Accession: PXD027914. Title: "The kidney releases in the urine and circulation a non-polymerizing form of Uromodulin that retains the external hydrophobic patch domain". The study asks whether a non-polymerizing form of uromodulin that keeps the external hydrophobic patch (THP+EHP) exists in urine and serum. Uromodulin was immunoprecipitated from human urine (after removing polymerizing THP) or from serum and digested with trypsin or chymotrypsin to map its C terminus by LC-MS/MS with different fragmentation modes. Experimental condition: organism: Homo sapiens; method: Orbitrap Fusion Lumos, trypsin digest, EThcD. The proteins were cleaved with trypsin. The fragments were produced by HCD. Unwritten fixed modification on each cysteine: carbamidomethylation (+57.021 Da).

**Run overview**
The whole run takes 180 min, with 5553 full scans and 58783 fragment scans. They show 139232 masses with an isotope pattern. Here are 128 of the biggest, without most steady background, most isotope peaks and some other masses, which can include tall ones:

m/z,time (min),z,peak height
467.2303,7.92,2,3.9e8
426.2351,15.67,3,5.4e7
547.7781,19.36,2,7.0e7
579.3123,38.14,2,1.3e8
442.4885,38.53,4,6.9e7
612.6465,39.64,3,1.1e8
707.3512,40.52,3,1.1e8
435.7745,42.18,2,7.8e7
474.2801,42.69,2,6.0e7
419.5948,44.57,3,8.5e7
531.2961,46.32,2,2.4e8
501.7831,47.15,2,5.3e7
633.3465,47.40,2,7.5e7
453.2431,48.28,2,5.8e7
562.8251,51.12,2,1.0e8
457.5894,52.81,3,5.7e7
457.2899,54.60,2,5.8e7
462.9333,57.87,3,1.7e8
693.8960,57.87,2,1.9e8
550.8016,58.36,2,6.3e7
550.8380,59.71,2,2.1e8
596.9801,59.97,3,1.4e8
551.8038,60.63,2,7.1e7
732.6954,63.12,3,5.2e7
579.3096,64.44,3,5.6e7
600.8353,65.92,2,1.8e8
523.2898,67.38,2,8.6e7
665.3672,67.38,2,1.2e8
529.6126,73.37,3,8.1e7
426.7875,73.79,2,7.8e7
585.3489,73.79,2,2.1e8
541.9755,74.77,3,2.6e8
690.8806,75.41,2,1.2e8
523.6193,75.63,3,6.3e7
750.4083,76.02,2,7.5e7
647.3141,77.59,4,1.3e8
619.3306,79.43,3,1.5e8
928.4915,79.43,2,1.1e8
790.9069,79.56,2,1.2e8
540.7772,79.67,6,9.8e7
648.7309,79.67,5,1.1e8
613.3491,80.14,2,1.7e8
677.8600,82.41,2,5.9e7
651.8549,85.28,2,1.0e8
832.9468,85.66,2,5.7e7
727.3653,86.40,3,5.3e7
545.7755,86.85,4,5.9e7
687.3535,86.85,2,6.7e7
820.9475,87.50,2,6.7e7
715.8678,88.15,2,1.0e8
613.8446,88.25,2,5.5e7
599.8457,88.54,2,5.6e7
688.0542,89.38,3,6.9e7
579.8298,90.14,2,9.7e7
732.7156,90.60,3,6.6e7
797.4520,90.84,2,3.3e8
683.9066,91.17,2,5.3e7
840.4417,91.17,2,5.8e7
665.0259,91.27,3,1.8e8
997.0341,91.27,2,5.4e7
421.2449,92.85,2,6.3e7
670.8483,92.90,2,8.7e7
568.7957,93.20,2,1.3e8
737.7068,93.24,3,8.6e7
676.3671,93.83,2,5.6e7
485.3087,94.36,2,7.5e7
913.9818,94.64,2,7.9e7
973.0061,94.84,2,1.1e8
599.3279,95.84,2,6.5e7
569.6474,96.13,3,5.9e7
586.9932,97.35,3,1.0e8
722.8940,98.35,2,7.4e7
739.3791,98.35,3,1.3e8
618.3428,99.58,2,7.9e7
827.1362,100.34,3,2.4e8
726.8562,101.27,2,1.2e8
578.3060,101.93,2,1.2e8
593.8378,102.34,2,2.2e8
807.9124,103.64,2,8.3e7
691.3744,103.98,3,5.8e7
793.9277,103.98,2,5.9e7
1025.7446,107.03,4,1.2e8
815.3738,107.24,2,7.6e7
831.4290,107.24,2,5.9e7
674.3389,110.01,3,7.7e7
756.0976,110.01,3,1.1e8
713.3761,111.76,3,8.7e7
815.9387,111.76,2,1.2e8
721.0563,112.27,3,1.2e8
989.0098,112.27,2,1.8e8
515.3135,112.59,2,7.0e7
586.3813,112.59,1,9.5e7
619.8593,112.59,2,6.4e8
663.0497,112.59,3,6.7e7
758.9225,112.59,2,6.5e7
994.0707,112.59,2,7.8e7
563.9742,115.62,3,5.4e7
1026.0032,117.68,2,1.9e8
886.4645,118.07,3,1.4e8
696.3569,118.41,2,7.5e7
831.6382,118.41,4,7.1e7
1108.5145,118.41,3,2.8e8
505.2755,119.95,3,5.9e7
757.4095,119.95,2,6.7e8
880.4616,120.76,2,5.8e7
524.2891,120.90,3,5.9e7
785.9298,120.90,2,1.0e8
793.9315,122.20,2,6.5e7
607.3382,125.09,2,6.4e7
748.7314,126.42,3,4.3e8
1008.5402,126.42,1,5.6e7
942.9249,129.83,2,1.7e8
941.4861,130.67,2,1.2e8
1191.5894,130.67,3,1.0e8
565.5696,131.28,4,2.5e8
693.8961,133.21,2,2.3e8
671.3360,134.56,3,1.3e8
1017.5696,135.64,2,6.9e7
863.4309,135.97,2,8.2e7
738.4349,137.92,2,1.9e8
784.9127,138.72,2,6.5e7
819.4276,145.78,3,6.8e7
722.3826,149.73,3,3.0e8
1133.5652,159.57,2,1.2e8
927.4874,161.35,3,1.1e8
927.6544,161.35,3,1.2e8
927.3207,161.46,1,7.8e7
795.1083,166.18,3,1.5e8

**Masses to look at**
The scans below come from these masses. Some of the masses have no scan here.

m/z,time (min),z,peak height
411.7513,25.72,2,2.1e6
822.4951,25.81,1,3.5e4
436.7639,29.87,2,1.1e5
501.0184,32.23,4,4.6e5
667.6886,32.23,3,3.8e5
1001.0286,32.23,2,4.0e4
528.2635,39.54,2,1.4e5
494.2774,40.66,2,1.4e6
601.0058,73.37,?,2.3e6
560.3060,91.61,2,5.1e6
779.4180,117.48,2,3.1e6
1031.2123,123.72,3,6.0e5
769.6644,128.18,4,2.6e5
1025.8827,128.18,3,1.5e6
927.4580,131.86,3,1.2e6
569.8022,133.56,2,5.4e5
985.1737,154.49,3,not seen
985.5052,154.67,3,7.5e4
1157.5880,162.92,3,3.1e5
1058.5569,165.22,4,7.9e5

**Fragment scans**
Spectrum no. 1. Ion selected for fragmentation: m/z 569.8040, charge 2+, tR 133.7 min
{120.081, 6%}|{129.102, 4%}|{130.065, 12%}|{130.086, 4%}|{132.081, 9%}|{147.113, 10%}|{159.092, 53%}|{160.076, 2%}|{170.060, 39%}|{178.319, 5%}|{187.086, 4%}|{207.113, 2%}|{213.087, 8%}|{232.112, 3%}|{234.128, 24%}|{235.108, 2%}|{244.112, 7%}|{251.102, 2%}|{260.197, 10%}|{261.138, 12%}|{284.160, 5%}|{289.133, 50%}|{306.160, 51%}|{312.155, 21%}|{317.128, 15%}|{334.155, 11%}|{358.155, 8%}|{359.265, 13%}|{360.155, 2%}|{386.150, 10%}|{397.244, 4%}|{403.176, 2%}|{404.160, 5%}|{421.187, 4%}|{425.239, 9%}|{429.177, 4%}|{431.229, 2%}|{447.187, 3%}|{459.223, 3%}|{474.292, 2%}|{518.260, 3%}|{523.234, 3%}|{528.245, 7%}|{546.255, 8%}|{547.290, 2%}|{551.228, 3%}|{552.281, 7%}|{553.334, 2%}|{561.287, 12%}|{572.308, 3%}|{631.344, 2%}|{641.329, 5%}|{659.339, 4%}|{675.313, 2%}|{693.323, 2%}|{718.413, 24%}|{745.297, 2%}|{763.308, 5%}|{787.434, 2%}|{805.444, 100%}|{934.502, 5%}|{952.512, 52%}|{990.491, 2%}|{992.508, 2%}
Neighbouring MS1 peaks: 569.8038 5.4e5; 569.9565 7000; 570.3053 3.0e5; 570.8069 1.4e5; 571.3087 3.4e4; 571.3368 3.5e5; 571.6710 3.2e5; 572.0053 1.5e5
Ions assigned: y7 (805.444); Imm-W (159.092); y8 (952.512); a2 (306.160); y6 (718.413); int. PDV (312.155); y3 (359.265); prec-NH3^2 (561.287); b2 (334.155); y1 (147.113); y2 (260.197); int. PDVL (425.239); int. PD (213.087); Imm-F (120.081); y8-H2O (934.502); y1-H2O (129.102); b3 (421.187); y1-NH3 (130.086); int. FPDV (459.223); int. SFPD (447.187); y5-H2O (553.334); y4 (474.292); int. FS-CO (207.113); int. FS (235.108); y7-H2O (787.434); b3-H2O (403.176); int. FPD (360.155)
Candidates, best first:
#1 WFSFPDVLK (0.90)

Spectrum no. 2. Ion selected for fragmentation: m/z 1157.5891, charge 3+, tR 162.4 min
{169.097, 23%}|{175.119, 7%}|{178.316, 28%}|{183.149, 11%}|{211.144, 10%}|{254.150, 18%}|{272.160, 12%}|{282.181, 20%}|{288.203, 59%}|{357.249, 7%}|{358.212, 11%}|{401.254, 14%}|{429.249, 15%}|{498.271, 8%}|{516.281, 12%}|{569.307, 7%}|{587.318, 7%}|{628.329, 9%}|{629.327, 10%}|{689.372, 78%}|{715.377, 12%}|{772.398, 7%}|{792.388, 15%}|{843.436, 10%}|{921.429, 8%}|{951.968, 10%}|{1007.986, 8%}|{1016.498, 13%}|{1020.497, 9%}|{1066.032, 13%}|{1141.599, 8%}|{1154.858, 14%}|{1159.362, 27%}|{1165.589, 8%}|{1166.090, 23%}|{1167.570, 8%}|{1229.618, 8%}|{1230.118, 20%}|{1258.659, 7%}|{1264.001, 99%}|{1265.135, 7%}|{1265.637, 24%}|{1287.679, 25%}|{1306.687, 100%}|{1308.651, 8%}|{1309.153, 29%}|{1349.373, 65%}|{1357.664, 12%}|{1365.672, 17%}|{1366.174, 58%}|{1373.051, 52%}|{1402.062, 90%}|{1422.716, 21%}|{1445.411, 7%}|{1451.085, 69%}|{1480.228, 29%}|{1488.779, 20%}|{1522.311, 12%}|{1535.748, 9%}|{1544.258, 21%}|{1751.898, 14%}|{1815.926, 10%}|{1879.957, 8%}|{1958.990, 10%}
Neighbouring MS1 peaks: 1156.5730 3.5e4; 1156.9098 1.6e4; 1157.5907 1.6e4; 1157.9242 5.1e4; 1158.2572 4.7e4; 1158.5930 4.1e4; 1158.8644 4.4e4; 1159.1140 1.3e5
Ions assigned: y7 (689.372); y23^2 M+1 (1230.118); b3-H2O (254.150); y26^2 (1365.672); b3 (272.160); y18^2 (951.968); b6 (628.329); y25^2 (1308.651); y22^2 (1165.589); y23^2 (1229.618); y1 (175.119); y24^2 (1265.135)
Candidates, best first:
#1 LSALQDINSAQSLVQGADEILREQSDPGAFAAR (0.90)

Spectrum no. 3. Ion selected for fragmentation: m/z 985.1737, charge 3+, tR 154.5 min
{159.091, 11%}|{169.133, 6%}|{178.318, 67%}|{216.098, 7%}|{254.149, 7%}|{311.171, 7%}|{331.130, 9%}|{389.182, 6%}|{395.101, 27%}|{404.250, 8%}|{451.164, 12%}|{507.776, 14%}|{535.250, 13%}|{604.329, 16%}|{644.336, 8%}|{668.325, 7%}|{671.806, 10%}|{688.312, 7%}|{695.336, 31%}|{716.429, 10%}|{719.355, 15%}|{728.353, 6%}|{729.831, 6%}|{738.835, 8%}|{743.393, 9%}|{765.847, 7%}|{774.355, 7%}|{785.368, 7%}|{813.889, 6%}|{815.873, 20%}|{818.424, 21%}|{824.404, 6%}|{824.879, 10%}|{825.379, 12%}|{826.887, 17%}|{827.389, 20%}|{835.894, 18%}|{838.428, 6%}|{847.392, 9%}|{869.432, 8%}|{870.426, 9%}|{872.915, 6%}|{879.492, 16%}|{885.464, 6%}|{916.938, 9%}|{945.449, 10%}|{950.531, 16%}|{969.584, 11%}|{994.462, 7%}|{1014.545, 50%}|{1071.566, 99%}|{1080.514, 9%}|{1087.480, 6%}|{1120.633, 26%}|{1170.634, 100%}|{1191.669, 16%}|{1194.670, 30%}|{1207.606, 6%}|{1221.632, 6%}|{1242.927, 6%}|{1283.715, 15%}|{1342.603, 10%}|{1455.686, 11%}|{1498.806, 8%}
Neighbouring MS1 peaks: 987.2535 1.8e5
Ions assigned: y12 (1170.634); y11 (1071.566); y10 (1014.545); y8 (818.424); b14-H2O^2 M+1 (827.389); b14^2 (835.894); b14-H2O^2 (826.887); y6 (604.329); y13 (1283.715); y7 (719.355); y10^2 (507.776); b4 (535.250); b12 (1455.686); b11^2 (671.806); b11 (1342.603); b7 (847.392); y4 (404.250); y15 (1498.806); b8 (994.462); int. SQ (216.098); int. VGP (254.149); b13^2 (785.368); b12^2 (728.353)
Candidates, best first:
#1 YKQDPSQFYNALNTIVGPVVDAEGISK (0.99)

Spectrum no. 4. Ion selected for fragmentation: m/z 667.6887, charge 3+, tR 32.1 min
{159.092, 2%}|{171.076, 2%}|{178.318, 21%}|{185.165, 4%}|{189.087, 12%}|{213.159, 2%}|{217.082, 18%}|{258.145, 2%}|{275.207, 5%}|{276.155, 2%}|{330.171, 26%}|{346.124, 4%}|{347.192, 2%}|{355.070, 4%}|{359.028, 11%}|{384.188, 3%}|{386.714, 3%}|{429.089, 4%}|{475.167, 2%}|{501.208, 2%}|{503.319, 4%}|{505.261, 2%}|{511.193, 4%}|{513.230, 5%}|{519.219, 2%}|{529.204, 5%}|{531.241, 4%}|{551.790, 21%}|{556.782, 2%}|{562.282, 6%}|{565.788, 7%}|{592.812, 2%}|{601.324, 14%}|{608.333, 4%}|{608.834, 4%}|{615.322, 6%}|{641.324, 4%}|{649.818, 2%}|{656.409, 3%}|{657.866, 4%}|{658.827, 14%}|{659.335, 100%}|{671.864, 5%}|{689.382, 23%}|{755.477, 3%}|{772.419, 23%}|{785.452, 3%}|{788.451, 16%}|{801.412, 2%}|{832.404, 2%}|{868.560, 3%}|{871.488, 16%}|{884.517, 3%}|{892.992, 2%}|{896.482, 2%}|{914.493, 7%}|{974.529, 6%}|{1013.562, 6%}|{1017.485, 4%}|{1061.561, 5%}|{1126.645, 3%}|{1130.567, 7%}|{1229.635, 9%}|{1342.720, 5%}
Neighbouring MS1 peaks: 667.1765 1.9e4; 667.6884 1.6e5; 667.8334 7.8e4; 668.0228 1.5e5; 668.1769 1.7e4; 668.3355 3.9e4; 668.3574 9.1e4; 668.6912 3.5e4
Ions assigned: y7 (659.335); y7^2 (330.171); y8 (772.419); b2 (217.082); y9 (871.488); a2 (189.087); b12 (1229.635); b11 (1130.567); b11^2 (565.788); b12^2 (615.322); y6 (562.282); int. PGSAAE (513.230); b13^2 (671.864); b13 (1342.720); b3 (346.124); int. IV-CO (185.165); b10 (1017.485); y7-H2O (641.324); int. PGSAA (384.188); y8^2 (386.714); y3 (347.192); b7 (832.404); y2 (276.155); b4 (475.167); y5 (505.261); y18^2 (892.992); y2-H2O (258.145); b11-H2O^2 (556.782); int. IV (213.159)
Candidates, best first:
#1 SEEEKKTAGGIVLPGSAAEK (0.99)

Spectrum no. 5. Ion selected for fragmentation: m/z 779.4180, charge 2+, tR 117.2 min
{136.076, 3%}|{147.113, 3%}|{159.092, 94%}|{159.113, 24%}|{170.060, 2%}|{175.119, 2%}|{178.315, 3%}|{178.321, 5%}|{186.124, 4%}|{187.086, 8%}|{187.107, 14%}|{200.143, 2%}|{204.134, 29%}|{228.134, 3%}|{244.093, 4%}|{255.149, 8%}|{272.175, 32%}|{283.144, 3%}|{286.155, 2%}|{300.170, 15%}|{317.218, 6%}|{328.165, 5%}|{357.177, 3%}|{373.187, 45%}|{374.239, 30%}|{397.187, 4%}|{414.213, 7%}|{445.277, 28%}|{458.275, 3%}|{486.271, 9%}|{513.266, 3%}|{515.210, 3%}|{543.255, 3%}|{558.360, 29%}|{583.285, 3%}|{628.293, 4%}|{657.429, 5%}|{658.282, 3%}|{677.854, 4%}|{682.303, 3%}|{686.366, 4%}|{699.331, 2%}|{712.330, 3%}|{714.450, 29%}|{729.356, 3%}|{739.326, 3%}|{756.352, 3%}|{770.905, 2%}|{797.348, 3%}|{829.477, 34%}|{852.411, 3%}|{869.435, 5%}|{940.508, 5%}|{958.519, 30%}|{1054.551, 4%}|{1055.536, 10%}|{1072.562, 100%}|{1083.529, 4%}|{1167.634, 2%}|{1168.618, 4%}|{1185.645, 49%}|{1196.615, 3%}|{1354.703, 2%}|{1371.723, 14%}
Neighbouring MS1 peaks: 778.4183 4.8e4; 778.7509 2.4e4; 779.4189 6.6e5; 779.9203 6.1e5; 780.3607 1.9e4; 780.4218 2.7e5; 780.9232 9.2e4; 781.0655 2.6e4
Ions assigned: y11 (1072.562); Imm-W (159.092); y12 (1185.645); b3 (373.187); y9 (829.477); int. WL-CO (272.175); y4 (374.239); y10 (958.519); y6 (558.360); y8 (714.450); y2 (204.134); y5 (445.277); a2 (159.113); int. WL (300.170); y13 (1371.723); b2 (187.107); y11-NH3 (1055.536); b4 (486.271); int. WLN (414.213); y3 (317.218); y10-H2O (940.508); y7 (657.429); y2-H2O (186.124); y11-H2O (1054.551); y13^2 (686.366); y12-NH3 (1168.618); y13-NH3^2 (677.854); int. NE (244.093); int. WLNE (543.255); b6 (729.356); b5-NH3 (583.285); a4 (458.275); y1 (147.113); b6-NH3 (712.330); int. LN (228.134); int. LNE (357.177); prec-NH3^2 (770.905); int. VW (286.155); y12-H2O (1167.634); b13 (1354.703)
Candidates, best first:
#1 SVWLNEDGVLAGIGK (0.99)

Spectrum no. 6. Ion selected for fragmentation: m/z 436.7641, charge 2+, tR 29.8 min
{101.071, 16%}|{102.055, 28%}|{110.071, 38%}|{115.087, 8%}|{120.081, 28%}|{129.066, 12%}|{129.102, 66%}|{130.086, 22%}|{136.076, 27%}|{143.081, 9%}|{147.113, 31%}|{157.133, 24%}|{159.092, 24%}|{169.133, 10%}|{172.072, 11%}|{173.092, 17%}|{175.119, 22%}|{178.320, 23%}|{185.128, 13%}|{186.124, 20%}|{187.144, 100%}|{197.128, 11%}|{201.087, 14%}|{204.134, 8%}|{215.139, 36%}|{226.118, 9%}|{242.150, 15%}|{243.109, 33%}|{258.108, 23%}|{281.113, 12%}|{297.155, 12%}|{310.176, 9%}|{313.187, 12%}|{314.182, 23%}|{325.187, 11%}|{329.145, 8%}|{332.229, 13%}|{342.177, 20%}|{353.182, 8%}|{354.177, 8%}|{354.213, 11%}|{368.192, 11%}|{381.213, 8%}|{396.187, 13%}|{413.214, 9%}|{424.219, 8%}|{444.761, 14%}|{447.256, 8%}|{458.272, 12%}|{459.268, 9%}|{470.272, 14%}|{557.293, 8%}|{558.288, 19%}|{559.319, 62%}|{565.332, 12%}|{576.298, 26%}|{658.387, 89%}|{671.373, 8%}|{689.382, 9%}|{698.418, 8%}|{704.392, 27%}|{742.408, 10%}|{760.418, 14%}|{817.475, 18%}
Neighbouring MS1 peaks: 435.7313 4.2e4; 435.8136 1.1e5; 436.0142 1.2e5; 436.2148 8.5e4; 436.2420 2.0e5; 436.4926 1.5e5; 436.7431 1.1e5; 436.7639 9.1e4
Ions assigned: a2 (187.144); y6 (658.387); y5 (559.319); b2 (215.139); y1 (175.119); y4 (458.272); b2-H2O (197.128); y3-NH3 (354.213)
Candidates, best first:
#1 TLVTSPVR (0.75)
#2 anything else (0.25)

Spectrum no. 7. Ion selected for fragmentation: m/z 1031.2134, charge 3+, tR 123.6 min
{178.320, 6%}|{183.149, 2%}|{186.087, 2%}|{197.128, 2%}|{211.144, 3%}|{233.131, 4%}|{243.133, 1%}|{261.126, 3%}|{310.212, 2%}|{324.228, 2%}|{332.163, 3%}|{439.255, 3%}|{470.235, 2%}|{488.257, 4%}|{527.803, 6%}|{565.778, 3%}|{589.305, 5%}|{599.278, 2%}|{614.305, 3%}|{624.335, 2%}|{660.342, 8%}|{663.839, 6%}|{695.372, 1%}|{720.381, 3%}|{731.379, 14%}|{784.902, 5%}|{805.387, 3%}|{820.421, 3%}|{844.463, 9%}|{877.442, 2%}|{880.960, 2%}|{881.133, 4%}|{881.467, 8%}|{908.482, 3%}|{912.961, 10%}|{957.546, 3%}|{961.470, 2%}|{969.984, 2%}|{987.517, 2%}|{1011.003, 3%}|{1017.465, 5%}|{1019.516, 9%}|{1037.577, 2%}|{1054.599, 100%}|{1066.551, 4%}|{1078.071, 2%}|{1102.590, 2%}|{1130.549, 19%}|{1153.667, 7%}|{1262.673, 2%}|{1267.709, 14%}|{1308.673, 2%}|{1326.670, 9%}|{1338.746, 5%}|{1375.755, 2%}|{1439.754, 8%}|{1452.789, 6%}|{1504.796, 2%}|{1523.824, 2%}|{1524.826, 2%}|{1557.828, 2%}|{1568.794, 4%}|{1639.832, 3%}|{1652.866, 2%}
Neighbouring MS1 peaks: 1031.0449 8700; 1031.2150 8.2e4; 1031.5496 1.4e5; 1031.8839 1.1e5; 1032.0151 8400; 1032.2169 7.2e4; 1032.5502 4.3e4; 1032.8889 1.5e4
Ions assigned: y11 (1054.599); b10 (1130.549); y13 (1267.709); y8 (731.379); b17^2 (912.961); b12 (1326.670); b19^2 (1019.516); y9 (844.463); b13 (1439.754); y7 (660.342); y12 (1153.667); y15 (1452.789); b12^2 (663.839); y11^2 (527.803); y14 (1338.746); y6 (589.305); b9 (1017.465); b14^2 (784.902); a2 (233.131); b14 (1568.794); b10-CH4SO (1066.551); y5 (488.257); int. PVIE (439.255); b13^2 (720.381); b3 (332.163); b11^2 (614.305); b7 (805.387); b2 (261.126); b19-NH3^2 (1011.003); b15^2 (820.421); int. IP (211.144); b15 (1639.832); y10 (957.546); b10^2 (565.778); b18^2 (969.984); b18-NH3^2 (961.470); b13-CH4SO (1375.755); b16^2 (877.442); y16 M+1 (1524.826); b2-CH4SO (197.128); int. IP-CO (183.149); b12-CH4SO (1262.673); y16 (1523.824); int. AN (186.087); y11-NH3 (1037.577); int. PVIEAN (624.335); b14-CH4SO (1504.796); int. IPV (310.212); y17 (1652.866); int. SERP (470.235); int. PLL (324.228); int. IE (243.133)
Candidates, best first:
#1 M[Oxidation]IATSERPDIPVIEANANVPLLAATGNAAR (0.99)

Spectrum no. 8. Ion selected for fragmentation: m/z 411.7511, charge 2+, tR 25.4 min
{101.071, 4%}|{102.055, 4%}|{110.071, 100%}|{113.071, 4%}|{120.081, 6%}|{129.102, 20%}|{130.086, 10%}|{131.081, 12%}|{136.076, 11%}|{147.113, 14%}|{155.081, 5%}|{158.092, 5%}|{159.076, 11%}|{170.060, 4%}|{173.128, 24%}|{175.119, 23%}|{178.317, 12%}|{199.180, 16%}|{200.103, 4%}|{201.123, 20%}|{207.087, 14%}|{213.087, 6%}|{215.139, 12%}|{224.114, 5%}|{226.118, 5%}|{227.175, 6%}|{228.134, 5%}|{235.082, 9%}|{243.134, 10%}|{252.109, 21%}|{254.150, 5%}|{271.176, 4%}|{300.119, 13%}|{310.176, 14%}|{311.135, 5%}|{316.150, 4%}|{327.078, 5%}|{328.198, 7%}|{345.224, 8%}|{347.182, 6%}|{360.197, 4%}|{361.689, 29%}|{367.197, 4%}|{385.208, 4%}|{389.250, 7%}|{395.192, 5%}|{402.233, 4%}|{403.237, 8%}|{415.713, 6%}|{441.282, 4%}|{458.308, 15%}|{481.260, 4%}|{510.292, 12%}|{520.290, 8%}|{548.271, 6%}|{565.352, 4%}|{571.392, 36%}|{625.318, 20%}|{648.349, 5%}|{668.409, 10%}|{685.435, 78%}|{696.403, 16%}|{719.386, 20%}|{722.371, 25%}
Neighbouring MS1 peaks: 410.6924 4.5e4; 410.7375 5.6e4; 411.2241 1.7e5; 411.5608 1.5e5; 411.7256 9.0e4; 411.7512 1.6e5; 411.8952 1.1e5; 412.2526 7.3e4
Ions assigned: Imm-H (110.071); y6 (685.435); y5 (571.392); y1 (175.119); b2 (252.109); int. LL-CO (199.180); y4 (458.308); y6-NH3 (668.409); b2-NH3 (235.082); y3 (345.224); prec-NH3^2 (403.237); y3-NH3 (328.198); b3-H2O (347.182); int. LL (227.175); y1-NH3 (158.092); a2 (224.114); int. NL (228.134); y4-NH3 (441.282); y2-NH3 (271.176)
Candidates, best first:
#1 HNLLGIR (0.99)

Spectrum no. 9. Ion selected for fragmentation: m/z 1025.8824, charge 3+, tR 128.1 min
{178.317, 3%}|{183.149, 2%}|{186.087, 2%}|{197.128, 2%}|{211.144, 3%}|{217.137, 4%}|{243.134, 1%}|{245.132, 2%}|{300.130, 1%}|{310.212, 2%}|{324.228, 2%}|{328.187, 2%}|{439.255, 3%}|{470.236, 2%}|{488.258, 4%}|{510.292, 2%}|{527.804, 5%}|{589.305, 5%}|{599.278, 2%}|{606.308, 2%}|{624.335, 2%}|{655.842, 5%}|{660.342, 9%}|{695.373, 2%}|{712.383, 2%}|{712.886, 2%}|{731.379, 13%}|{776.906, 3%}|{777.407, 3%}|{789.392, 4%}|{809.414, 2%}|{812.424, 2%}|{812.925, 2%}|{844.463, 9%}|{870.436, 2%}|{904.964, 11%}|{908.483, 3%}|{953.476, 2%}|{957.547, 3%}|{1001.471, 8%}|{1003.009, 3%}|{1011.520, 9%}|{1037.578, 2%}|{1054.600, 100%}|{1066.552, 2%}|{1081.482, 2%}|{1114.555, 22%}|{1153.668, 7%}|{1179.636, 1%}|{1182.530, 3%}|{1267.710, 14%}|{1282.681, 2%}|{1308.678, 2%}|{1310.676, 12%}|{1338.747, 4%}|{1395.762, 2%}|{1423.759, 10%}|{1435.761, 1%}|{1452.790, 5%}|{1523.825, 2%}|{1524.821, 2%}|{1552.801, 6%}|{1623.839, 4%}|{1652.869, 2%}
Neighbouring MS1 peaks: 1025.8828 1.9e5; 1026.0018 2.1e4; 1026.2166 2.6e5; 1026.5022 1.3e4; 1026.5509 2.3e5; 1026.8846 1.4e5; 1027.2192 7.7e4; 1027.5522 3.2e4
Compared with scan 7, this peptide measures about 15.99 Da lighter. Shared peaks include scan 7's y11, y11^2, y12, y13, y14, y15, y16 and y17. Shifted by that mass, divided by the ion's charge: scan 7's b2 to 245.132, b7 to 789.392, b9 to 1001.471, b10 to 1114.555, b11^2 to 606.308.
Ions assigned: y11 (1054.600); b10 (1114.555); y13 (1267.710); y8 (731.379); b12 (1310.676); b17^2 (904.964); b13 (1423.759); y7 (660.342); b19^2 (1011.520); y9 (844.463); b9 (1001.471); y12 (1153.668); b14 (1552.801); y11^2 (527.804); y6 (589.305); y15 (1452.790); b12^2 (655.842); y5 (488.258); a2 (217.137); y14 (1338.747); b15 (1623.839); b7 (789.392); int. PVIE (439.255); b14^2 M+1 (777.407); y10 (957.547); int. IP (211.144); b14^2 (776.906); b19-NH3^2 (1003.009); int. IP-CO (183.149); b11^2 (606.308); b2 (245.132); y16 M+1 (1524.821); int. PLL (324.228); y11-NH3 (1037.578); int. AN (186.087); b13^2 M+1 (712.886); int. PVIEAN (624.335); b15^2 M+1 (812.925); b18-NH3^2 (953.476); int. PV (197.128); y16 (1523.825); int. IPV (310.212); a12 (1282.681); b15^2 (812.424); int. SERP (470.236); b13^2 (712.383); int. PVIEA (510.292); a13 (1395.762); y17 (1652.869); int. IE (243.134); int. NAN (300.130); y15-NH3 (1435.761)
Candidates, best first:
#1 MIATSERPDIPVIEANANVPLLAATGNAAR (0.99)

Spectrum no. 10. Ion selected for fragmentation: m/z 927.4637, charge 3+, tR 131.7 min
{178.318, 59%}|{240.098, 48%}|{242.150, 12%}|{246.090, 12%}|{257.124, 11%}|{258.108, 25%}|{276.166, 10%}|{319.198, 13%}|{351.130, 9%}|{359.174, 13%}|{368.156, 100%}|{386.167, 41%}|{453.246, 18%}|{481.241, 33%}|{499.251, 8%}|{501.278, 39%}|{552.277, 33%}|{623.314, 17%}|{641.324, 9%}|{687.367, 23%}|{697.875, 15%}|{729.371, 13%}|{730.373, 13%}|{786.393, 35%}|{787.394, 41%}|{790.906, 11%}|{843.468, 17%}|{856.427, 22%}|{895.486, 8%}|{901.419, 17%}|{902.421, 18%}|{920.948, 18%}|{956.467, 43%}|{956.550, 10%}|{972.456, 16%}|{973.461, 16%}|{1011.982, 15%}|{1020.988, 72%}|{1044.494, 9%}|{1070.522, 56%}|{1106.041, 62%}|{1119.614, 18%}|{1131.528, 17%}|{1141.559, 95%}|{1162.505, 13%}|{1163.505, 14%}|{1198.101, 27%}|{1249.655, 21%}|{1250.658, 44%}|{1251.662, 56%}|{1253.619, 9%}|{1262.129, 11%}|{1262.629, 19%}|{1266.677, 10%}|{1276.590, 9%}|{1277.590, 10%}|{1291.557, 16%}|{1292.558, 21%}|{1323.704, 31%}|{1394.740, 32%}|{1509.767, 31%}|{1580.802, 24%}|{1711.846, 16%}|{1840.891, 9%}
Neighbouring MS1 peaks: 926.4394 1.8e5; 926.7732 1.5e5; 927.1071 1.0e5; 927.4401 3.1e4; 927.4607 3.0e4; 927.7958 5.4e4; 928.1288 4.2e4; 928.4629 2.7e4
Ions assigned: b3-H2O (368.156); y22^2 (1141.559); y19^2 (1020.988); y21^2 (1106.041); y20^2 (1070.522); b2-H2O (240.098); y18^2 (956.467); b3 (386.167); b5-H2O (552.277); b4-H2O (481.241); y13 (1394.740); y14 (1509.767); y12 (1323.704); y23^2 (1198.101); b2 (258.108); y15 (1580.802); y7 (687.367); y16^2 (856.427); y11-NH3 (1249.655); y24^2 M+1 (1262.629); y17^2 (920.948); y10 (1119.614); b6-H2O (623.314); y8 (843.468); y16 (1711.846); y13^2 (697.875); y19-H2O^2 (1011.982); y3 (319.198); int. QI (242.150); int. QQ (257.124); y15^2 (790.906); y24^2 (1262.129); y9 (956.550); y11 (1266.677); b6 (641.324); y17 (1840.891); y24-NH3^2 (1253.619); b4 (499.251)
Candidates, best first:
#1 EQQIAAVEAEMADAGFYLRPAAETAK (0.90)

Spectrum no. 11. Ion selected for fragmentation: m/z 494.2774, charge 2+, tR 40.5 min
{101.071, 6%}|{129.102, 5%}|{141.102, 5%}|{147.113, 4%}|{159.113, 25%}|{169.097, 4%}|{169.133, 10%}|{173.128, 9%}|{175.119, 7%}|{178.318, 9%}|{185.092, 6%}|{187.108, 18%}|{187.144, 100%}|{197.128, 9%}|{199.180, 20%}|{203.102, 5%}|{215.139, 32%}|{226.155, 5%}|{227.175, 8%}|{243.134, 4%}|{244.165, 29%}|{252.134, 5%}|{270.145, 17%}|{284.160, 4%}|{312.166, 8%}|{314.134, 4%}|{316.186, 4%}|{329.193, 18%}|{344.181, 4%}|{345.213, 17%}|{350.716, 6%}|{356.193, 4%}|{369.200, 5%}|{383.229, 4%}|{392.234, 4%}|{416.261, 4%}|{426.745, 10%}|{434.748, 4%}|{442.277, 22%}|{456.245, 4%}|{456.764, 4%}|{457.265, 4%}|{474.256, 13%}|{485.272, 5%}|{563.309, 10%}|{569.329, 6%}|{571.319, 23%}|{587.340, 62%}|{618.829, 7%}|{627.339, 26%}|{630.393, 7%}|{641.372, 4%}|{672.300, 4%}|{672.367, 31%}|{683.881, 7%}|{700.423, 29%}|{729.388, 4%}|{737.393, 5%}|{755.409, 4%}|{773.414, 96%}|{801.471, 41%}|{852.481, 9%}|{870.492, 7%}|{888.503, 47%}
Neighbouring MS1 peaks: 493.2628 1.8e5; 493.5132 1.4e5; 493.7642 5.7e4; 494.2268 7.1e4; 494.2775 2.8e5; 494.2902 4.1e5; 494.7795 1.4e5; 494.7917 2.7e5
Ions assigned: a2 (187.144); y7 (773.414); b2 (215.139); y6 (672.367); y5 (571.319); y4 (442.277); y3 (329.193); b2-H2O (197.128); y3-NH3 (312.166); y1 (175.119); prec-H2O^2 (485.272); int. TEL (344.181); b3 (316.186); y7-H2O (755.409); y8-H2O^2 (434.748)
Candidates, best first:
#1 TLTTELPGR (0.99)

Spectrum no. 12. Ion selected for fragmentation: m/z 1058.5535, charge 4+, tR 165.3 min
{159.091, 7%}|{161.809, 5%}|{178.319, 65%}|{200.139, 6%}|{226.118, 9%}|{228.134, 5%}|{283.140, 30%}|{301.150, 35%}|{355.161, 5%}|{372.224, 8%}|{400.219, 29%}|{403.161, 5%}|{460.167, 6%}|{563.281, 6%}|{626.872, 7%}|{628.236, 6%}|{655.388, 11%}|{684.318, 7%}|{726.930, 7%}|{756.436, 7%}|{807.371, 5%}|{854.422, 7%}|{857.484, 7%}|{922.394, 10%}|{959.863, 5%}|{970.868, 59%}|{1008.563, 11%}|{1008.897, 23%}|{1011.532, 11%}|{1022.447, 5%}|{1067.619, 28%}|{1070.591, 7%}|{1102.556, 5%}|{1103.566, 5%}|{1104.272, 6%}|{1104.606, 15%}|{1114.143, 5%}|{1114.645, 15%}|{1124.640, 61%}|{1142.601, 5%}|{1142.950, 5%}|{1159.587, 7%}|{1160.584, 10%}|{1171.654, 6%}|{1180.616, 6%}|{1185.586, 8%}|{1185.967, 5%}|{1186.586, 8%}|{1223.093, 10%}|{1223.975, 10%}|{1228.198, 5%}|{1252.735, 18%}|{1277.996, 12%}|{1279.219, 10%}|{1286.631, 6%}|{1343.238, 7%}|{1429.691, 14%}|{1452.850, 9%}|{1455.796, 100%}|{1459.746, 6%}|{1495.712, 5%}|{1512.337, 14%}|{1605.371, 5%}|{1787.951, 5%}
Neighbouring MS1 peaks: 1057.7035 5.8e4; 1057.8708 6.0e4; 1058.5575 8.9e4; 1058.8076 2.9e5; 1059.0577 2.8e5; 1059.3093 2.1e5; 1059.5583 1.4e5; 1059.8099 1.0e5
Ions assigned: y28^2 (1455.796); y12 (1124.640); y28^3 (970.868); b3 (301.150); b3-H2O (283.140); b4 (400.219); y11 (1067.619); y29^3 M+1 (1008.897); y13 (1252.735); y31^3 M+1 (1104.606); y29^2 (1512.337); y35^3 (1277.996); y29^3 (1008.563); y7 (655.388); y15 (1452.850); int. PQ (226.118); a4 (372.224); Imm-W (159.091); y8 (756.436); y30^3 (1070.591); y9 (857.484); int. PQETLD (684.318); y13^2 (626.872); y26^2 (1343.238); y15^2 (726.930); int. QV-CO (200.139); b5 (563.281); int. DQDT (460.167); y23^2 (1171.654); y31^3 (1104.272); y22^2 (1114.143); b9 (1022.447); int. PQE (355.161); int. QV (228.134); y30^2 (1605.371); y24^2 (1228.198); int. DTW (403.161)
Candidates, best first:
#1 ATQVYDQDTWLPQETLDAVKDYVVSIKGPLTTPVGGGIR (0.99)

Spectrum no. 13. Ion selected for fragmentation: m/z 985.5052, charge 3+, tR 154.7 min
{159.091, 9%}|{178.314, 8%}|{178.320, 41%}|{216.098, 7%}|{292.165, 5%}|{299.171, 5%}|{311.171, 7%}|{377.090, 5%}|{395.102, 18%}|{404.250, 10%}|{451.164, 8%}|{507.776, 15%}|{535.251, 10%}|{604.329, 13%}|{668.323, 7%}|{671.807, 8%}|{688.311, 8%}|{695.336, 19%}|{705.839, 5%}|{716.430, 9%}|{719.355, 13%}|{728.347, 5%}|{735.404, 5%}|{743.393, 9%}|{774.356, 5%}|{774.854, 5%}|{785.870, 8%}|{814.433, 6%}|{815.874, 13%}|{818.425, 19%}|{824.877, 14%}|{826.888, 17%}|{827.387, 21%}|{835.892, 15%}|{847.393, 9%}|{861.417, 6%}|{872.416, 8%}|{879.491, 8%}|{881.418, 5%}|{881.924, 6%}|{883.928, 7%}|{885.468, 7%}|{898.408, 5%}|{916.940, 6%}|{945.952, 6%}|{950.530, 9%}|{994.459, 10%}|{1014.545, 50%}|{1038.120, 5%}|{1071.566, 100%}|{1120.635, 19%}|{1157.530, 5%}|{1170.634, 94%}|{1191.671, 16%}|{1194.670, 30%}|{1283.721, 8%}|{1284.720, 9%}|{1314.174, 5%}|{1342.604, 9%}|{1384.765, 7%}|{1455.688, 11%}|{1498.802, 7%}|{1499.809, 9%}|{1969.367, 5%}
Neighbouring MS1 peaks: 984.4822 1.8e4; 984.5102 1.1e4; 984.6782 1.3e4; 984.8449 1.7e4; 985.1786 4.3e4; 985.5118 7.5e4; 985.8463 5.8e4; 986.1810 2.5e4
Ions assigned: y11 (1071.566); y12 (1170.634); y10 (1014.545); b14-NH3^2 (827.387); y8 (818.425); b14-H2O^2 (826.888); b14^2 (835.892); y10^2 (507.776); y7 (719.355); y6 (604.329); b12 (1455.688); y4 (404.250); b4 (535.251); b8 (994.459); b11 (1342.604); y15 M+1 (1499.809); b7 (847.393); y13 M+1 (1284.720); b11^2 (671.807); y13 (1283.721); int. SQ (216.098); y15 (1498.802); b15-NH3^2 (883.928); y14 (1384.765); int. NAL (299.171); b2 (292.165); b12^2 (728.347); b9 (1157.530)
Candidates, best first:
#1 YKQDPSQFYNALNTIVGPVVDAEGISK via the M+1 peak (0.99)

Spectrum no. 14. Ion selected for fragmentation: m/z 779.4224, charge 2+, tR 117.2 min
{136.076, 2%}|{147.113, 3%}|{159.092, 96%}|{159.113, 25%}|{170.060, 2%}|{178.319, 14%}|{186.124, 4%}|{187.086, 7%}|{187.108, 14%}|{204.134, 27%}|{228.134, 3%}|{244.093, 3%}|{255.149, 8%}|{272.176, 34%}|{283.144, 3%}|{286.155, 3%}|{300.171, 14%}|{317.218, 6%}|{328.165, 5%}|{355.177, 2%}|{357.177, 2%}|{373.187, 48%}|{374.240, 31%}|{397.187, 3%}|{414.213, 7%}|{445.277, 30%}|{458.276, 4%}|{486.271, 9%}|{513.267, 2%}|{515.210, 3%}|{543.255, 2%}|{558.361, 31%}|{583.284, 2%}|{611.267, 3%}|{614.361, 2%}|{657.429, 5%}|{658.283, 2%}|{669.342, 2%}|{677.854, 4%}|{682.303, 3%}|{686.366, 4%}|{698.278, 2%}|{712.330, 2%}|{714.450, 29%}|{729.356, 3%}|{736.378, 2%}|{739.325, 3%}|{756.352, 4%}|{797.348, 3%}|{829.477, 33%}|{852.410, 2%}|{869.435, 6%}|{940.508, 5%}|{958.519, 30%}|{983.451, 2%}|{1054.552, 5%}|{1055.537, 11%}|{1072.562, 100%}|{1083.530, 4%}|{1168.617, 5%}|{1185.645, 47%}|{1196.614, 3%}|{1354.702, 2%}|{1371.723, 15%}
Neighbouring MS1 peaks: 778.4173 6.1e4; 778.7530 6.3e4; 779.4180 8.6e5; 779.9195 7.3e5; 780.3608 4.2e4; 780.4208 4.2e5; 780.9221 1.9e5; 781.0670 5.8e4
Same precursor as scan 5 and at about the same time. Recurring here: that scan's y7, y8, y9, y10, y11, y12, y13 and y13^2.
Ions assigned: y11 (1072.562); Imm-W (159.092); b3 (373.187); y12 (1185.645); int. WL-CO (272.176); y9 (829.477); y4 (374.240); y6 (558.361); y10 (958.519); y5 (445.277); y8 (714.450); y2 (204.134); a2 (159.113); y13 (1371.723); b2 (187.108); int. WL (300.171); y11-NH3 (1055.537); b4 (486.271); int. WLN (414.213); y3 (317.218); y11-H2O (1054.552); y12-NH3 (1168.617); y10-H2O (940.508); y7 (657.429); y2-H2O (186.124); y13-NH3^2 (677.854); a4 (458.276); y13^2 (686.366); b6 (729.356); int. NE (244.093); y1 (147.113); int. VW (286.155); int. LN (228.134); int. WLNE (543.255); b13 (1354.702); b3-H2O (355.177); b6-NH3 (712.330); b5-NH3 (583.284); b9-NH3 (983.451); int. LNE (357.177)
Candidates, best first:
#1 SVWLNEDGVLAGIGK (0.90)

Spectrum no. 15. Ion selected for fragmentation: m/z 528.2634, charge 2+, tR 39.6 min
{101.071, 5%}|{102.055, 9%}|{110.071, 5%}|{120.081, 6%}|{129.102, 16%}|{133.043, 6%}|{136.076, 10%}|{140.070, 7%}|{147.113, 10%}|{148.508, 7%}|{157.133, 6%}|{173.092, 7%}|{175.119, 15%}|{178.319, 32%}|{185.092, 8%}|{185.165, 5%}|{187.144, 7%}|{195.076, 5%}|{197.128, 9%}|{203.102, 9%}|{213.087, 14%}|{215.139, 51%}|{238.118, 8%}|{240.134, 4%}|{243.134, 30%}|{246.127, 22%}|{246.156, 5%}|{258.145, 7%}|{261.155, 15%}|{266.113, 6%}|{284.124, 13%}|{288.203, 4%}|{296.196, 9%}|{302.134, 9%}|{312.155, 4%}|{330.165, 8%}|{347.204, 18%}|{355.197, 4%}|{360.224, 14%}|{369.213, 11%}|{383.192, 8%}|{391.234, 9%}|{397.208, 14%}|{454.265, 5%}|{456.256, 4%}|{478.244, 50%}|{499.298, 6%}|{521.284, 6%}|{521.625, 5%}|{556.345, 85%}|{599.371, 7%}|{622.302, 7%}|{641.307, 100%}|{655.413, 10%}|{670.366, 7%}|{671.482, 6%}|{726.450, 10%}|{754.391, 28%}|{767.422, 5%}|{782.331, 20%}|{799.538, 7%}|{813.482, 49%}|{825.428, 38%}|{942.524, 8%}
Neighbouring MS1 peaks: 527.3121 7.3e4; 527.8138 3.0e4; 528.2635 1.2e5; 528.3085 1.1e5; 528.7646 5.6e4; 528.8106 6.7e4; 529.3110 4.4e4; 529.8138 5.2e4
Ions assigned: y5 (641.307); y4 (478.244); y7 (825.428); y6 (754.391); y3 (347.204); y1 (175.119); b2-H2O (213.087); b4-H2O (397.208); b3-H2O (284.124); Imm-Y (136.076); b3 (302.134); a2 (203.102); a1 (102.055); y2 (246.156); y5-H2O^2 (312.155)
Candidates, best first:
#1 ETALYMTAR (0.99)

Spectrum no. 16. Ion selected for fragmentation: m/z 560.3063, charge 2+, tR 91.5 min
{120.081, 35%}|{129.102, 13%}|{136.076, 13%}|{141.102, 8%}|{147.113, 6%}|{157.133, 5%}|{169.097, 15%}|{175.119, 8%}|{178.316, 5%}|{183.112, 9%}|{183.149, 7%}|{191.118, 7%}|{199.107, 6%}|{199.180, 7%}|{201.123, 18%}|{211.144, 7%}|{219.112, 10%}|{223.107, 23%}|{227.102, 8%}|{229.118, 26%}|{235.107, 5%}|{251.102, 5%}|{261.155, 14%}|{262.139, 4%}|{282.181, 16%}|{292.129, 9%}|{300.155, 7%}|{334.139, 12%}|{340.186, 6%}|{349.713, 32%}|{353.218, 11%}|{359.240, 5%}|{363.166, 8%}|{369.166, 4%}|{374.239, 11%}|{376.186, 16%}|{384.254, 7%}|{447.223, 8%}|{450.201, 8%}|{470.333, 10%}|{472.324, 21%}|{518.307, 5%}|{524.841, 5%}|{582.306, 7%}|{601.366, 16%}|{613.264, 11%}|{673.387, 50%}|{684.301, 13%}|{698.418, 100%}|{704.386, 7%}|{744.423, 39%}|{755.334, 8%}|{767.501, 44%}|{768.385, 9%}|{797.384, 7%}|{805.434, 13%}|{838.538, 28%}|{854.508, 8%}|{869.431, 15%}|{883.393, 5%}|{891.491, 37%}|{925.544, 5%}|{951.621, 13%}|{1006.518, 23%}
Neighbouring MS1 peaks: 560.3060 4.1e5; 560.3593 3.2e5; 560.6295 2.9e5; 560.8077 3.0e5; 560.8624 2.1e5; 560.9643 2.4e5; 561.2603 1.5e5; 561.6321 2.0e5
Ions assigned: y6 (673.387); y7 (744.423); y8 (891.491); Imm-F (120.081); b2 (229.118); y9 (1006.518); a2 (201.123); b3 (376.186); y2 (261.155); y1-H2O (129.102); int. DFA (334.139); y3 (374.239); b4 (447.223); int. LGE (300.155); y1 (147.113)
Candidates, best first:
#1 LDFALGELNK (0.99)
Probably co-isolated: YQAYTQAGVPELLAR/3 at m/z 560.63, with y1 (175.119); b2 (292.129); y3 (359.240); b3 (363.166); y4 (472.324); y5 (601.366); y6 (698.418); b6 (755.334); y8 (854.508); b8 (883.393); y9 (925.544)

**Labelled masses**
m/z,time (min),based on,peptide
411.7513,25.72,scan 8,HNLLGIR
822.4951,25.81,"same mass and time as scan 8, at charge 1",HNLLGIR
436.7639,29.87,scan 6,TLVTSPVR (uncertain)
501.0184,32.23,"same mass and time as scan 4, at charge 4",SEEEKKTAGGIVLPGSAAEK
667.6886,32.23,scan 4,SEEEKKTAGGIVLPGSAAEK
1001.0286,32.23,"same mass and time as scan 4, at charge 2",SEEEKKTAGGIVLPGSAAEK
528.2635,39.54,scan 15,ETALYMTAR
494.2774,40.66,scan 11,TLTTELPGR
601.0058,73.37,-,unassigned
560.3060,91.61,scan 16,LDFALGELNK
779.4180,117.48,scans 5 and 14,SVWLNEDGVLAGIGK
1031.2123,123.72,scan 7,M[Oxidation]IATSERPDIPVIEANANVPLLAATGNAAR
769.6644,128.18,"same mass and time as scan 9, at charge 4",MIATSERPDIPVIEANANVPLLAATGNAAR
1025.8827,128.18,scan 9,MIATSERPDIPVIEANANVPLLAATGNAAR
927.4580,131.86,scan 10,EQQIAAVEAEMADAGFYLRPAAETAK
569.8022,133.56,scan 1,WFSFPDVLK
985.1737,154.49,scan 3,YKQDPSQFYNALNTIVGPVVDAEGISK
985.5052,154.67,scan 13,YKQDPSQFYNALNTIVGPVVDAEGISK via the M+1 peak
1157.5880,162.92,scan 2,LSALQDINSAQSLVQGADEILREQSDPGAFAAR
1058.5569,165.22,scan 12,ATQVYDQDTWLPQETLDAVKDYVVSIKGPLTTPVGGGIR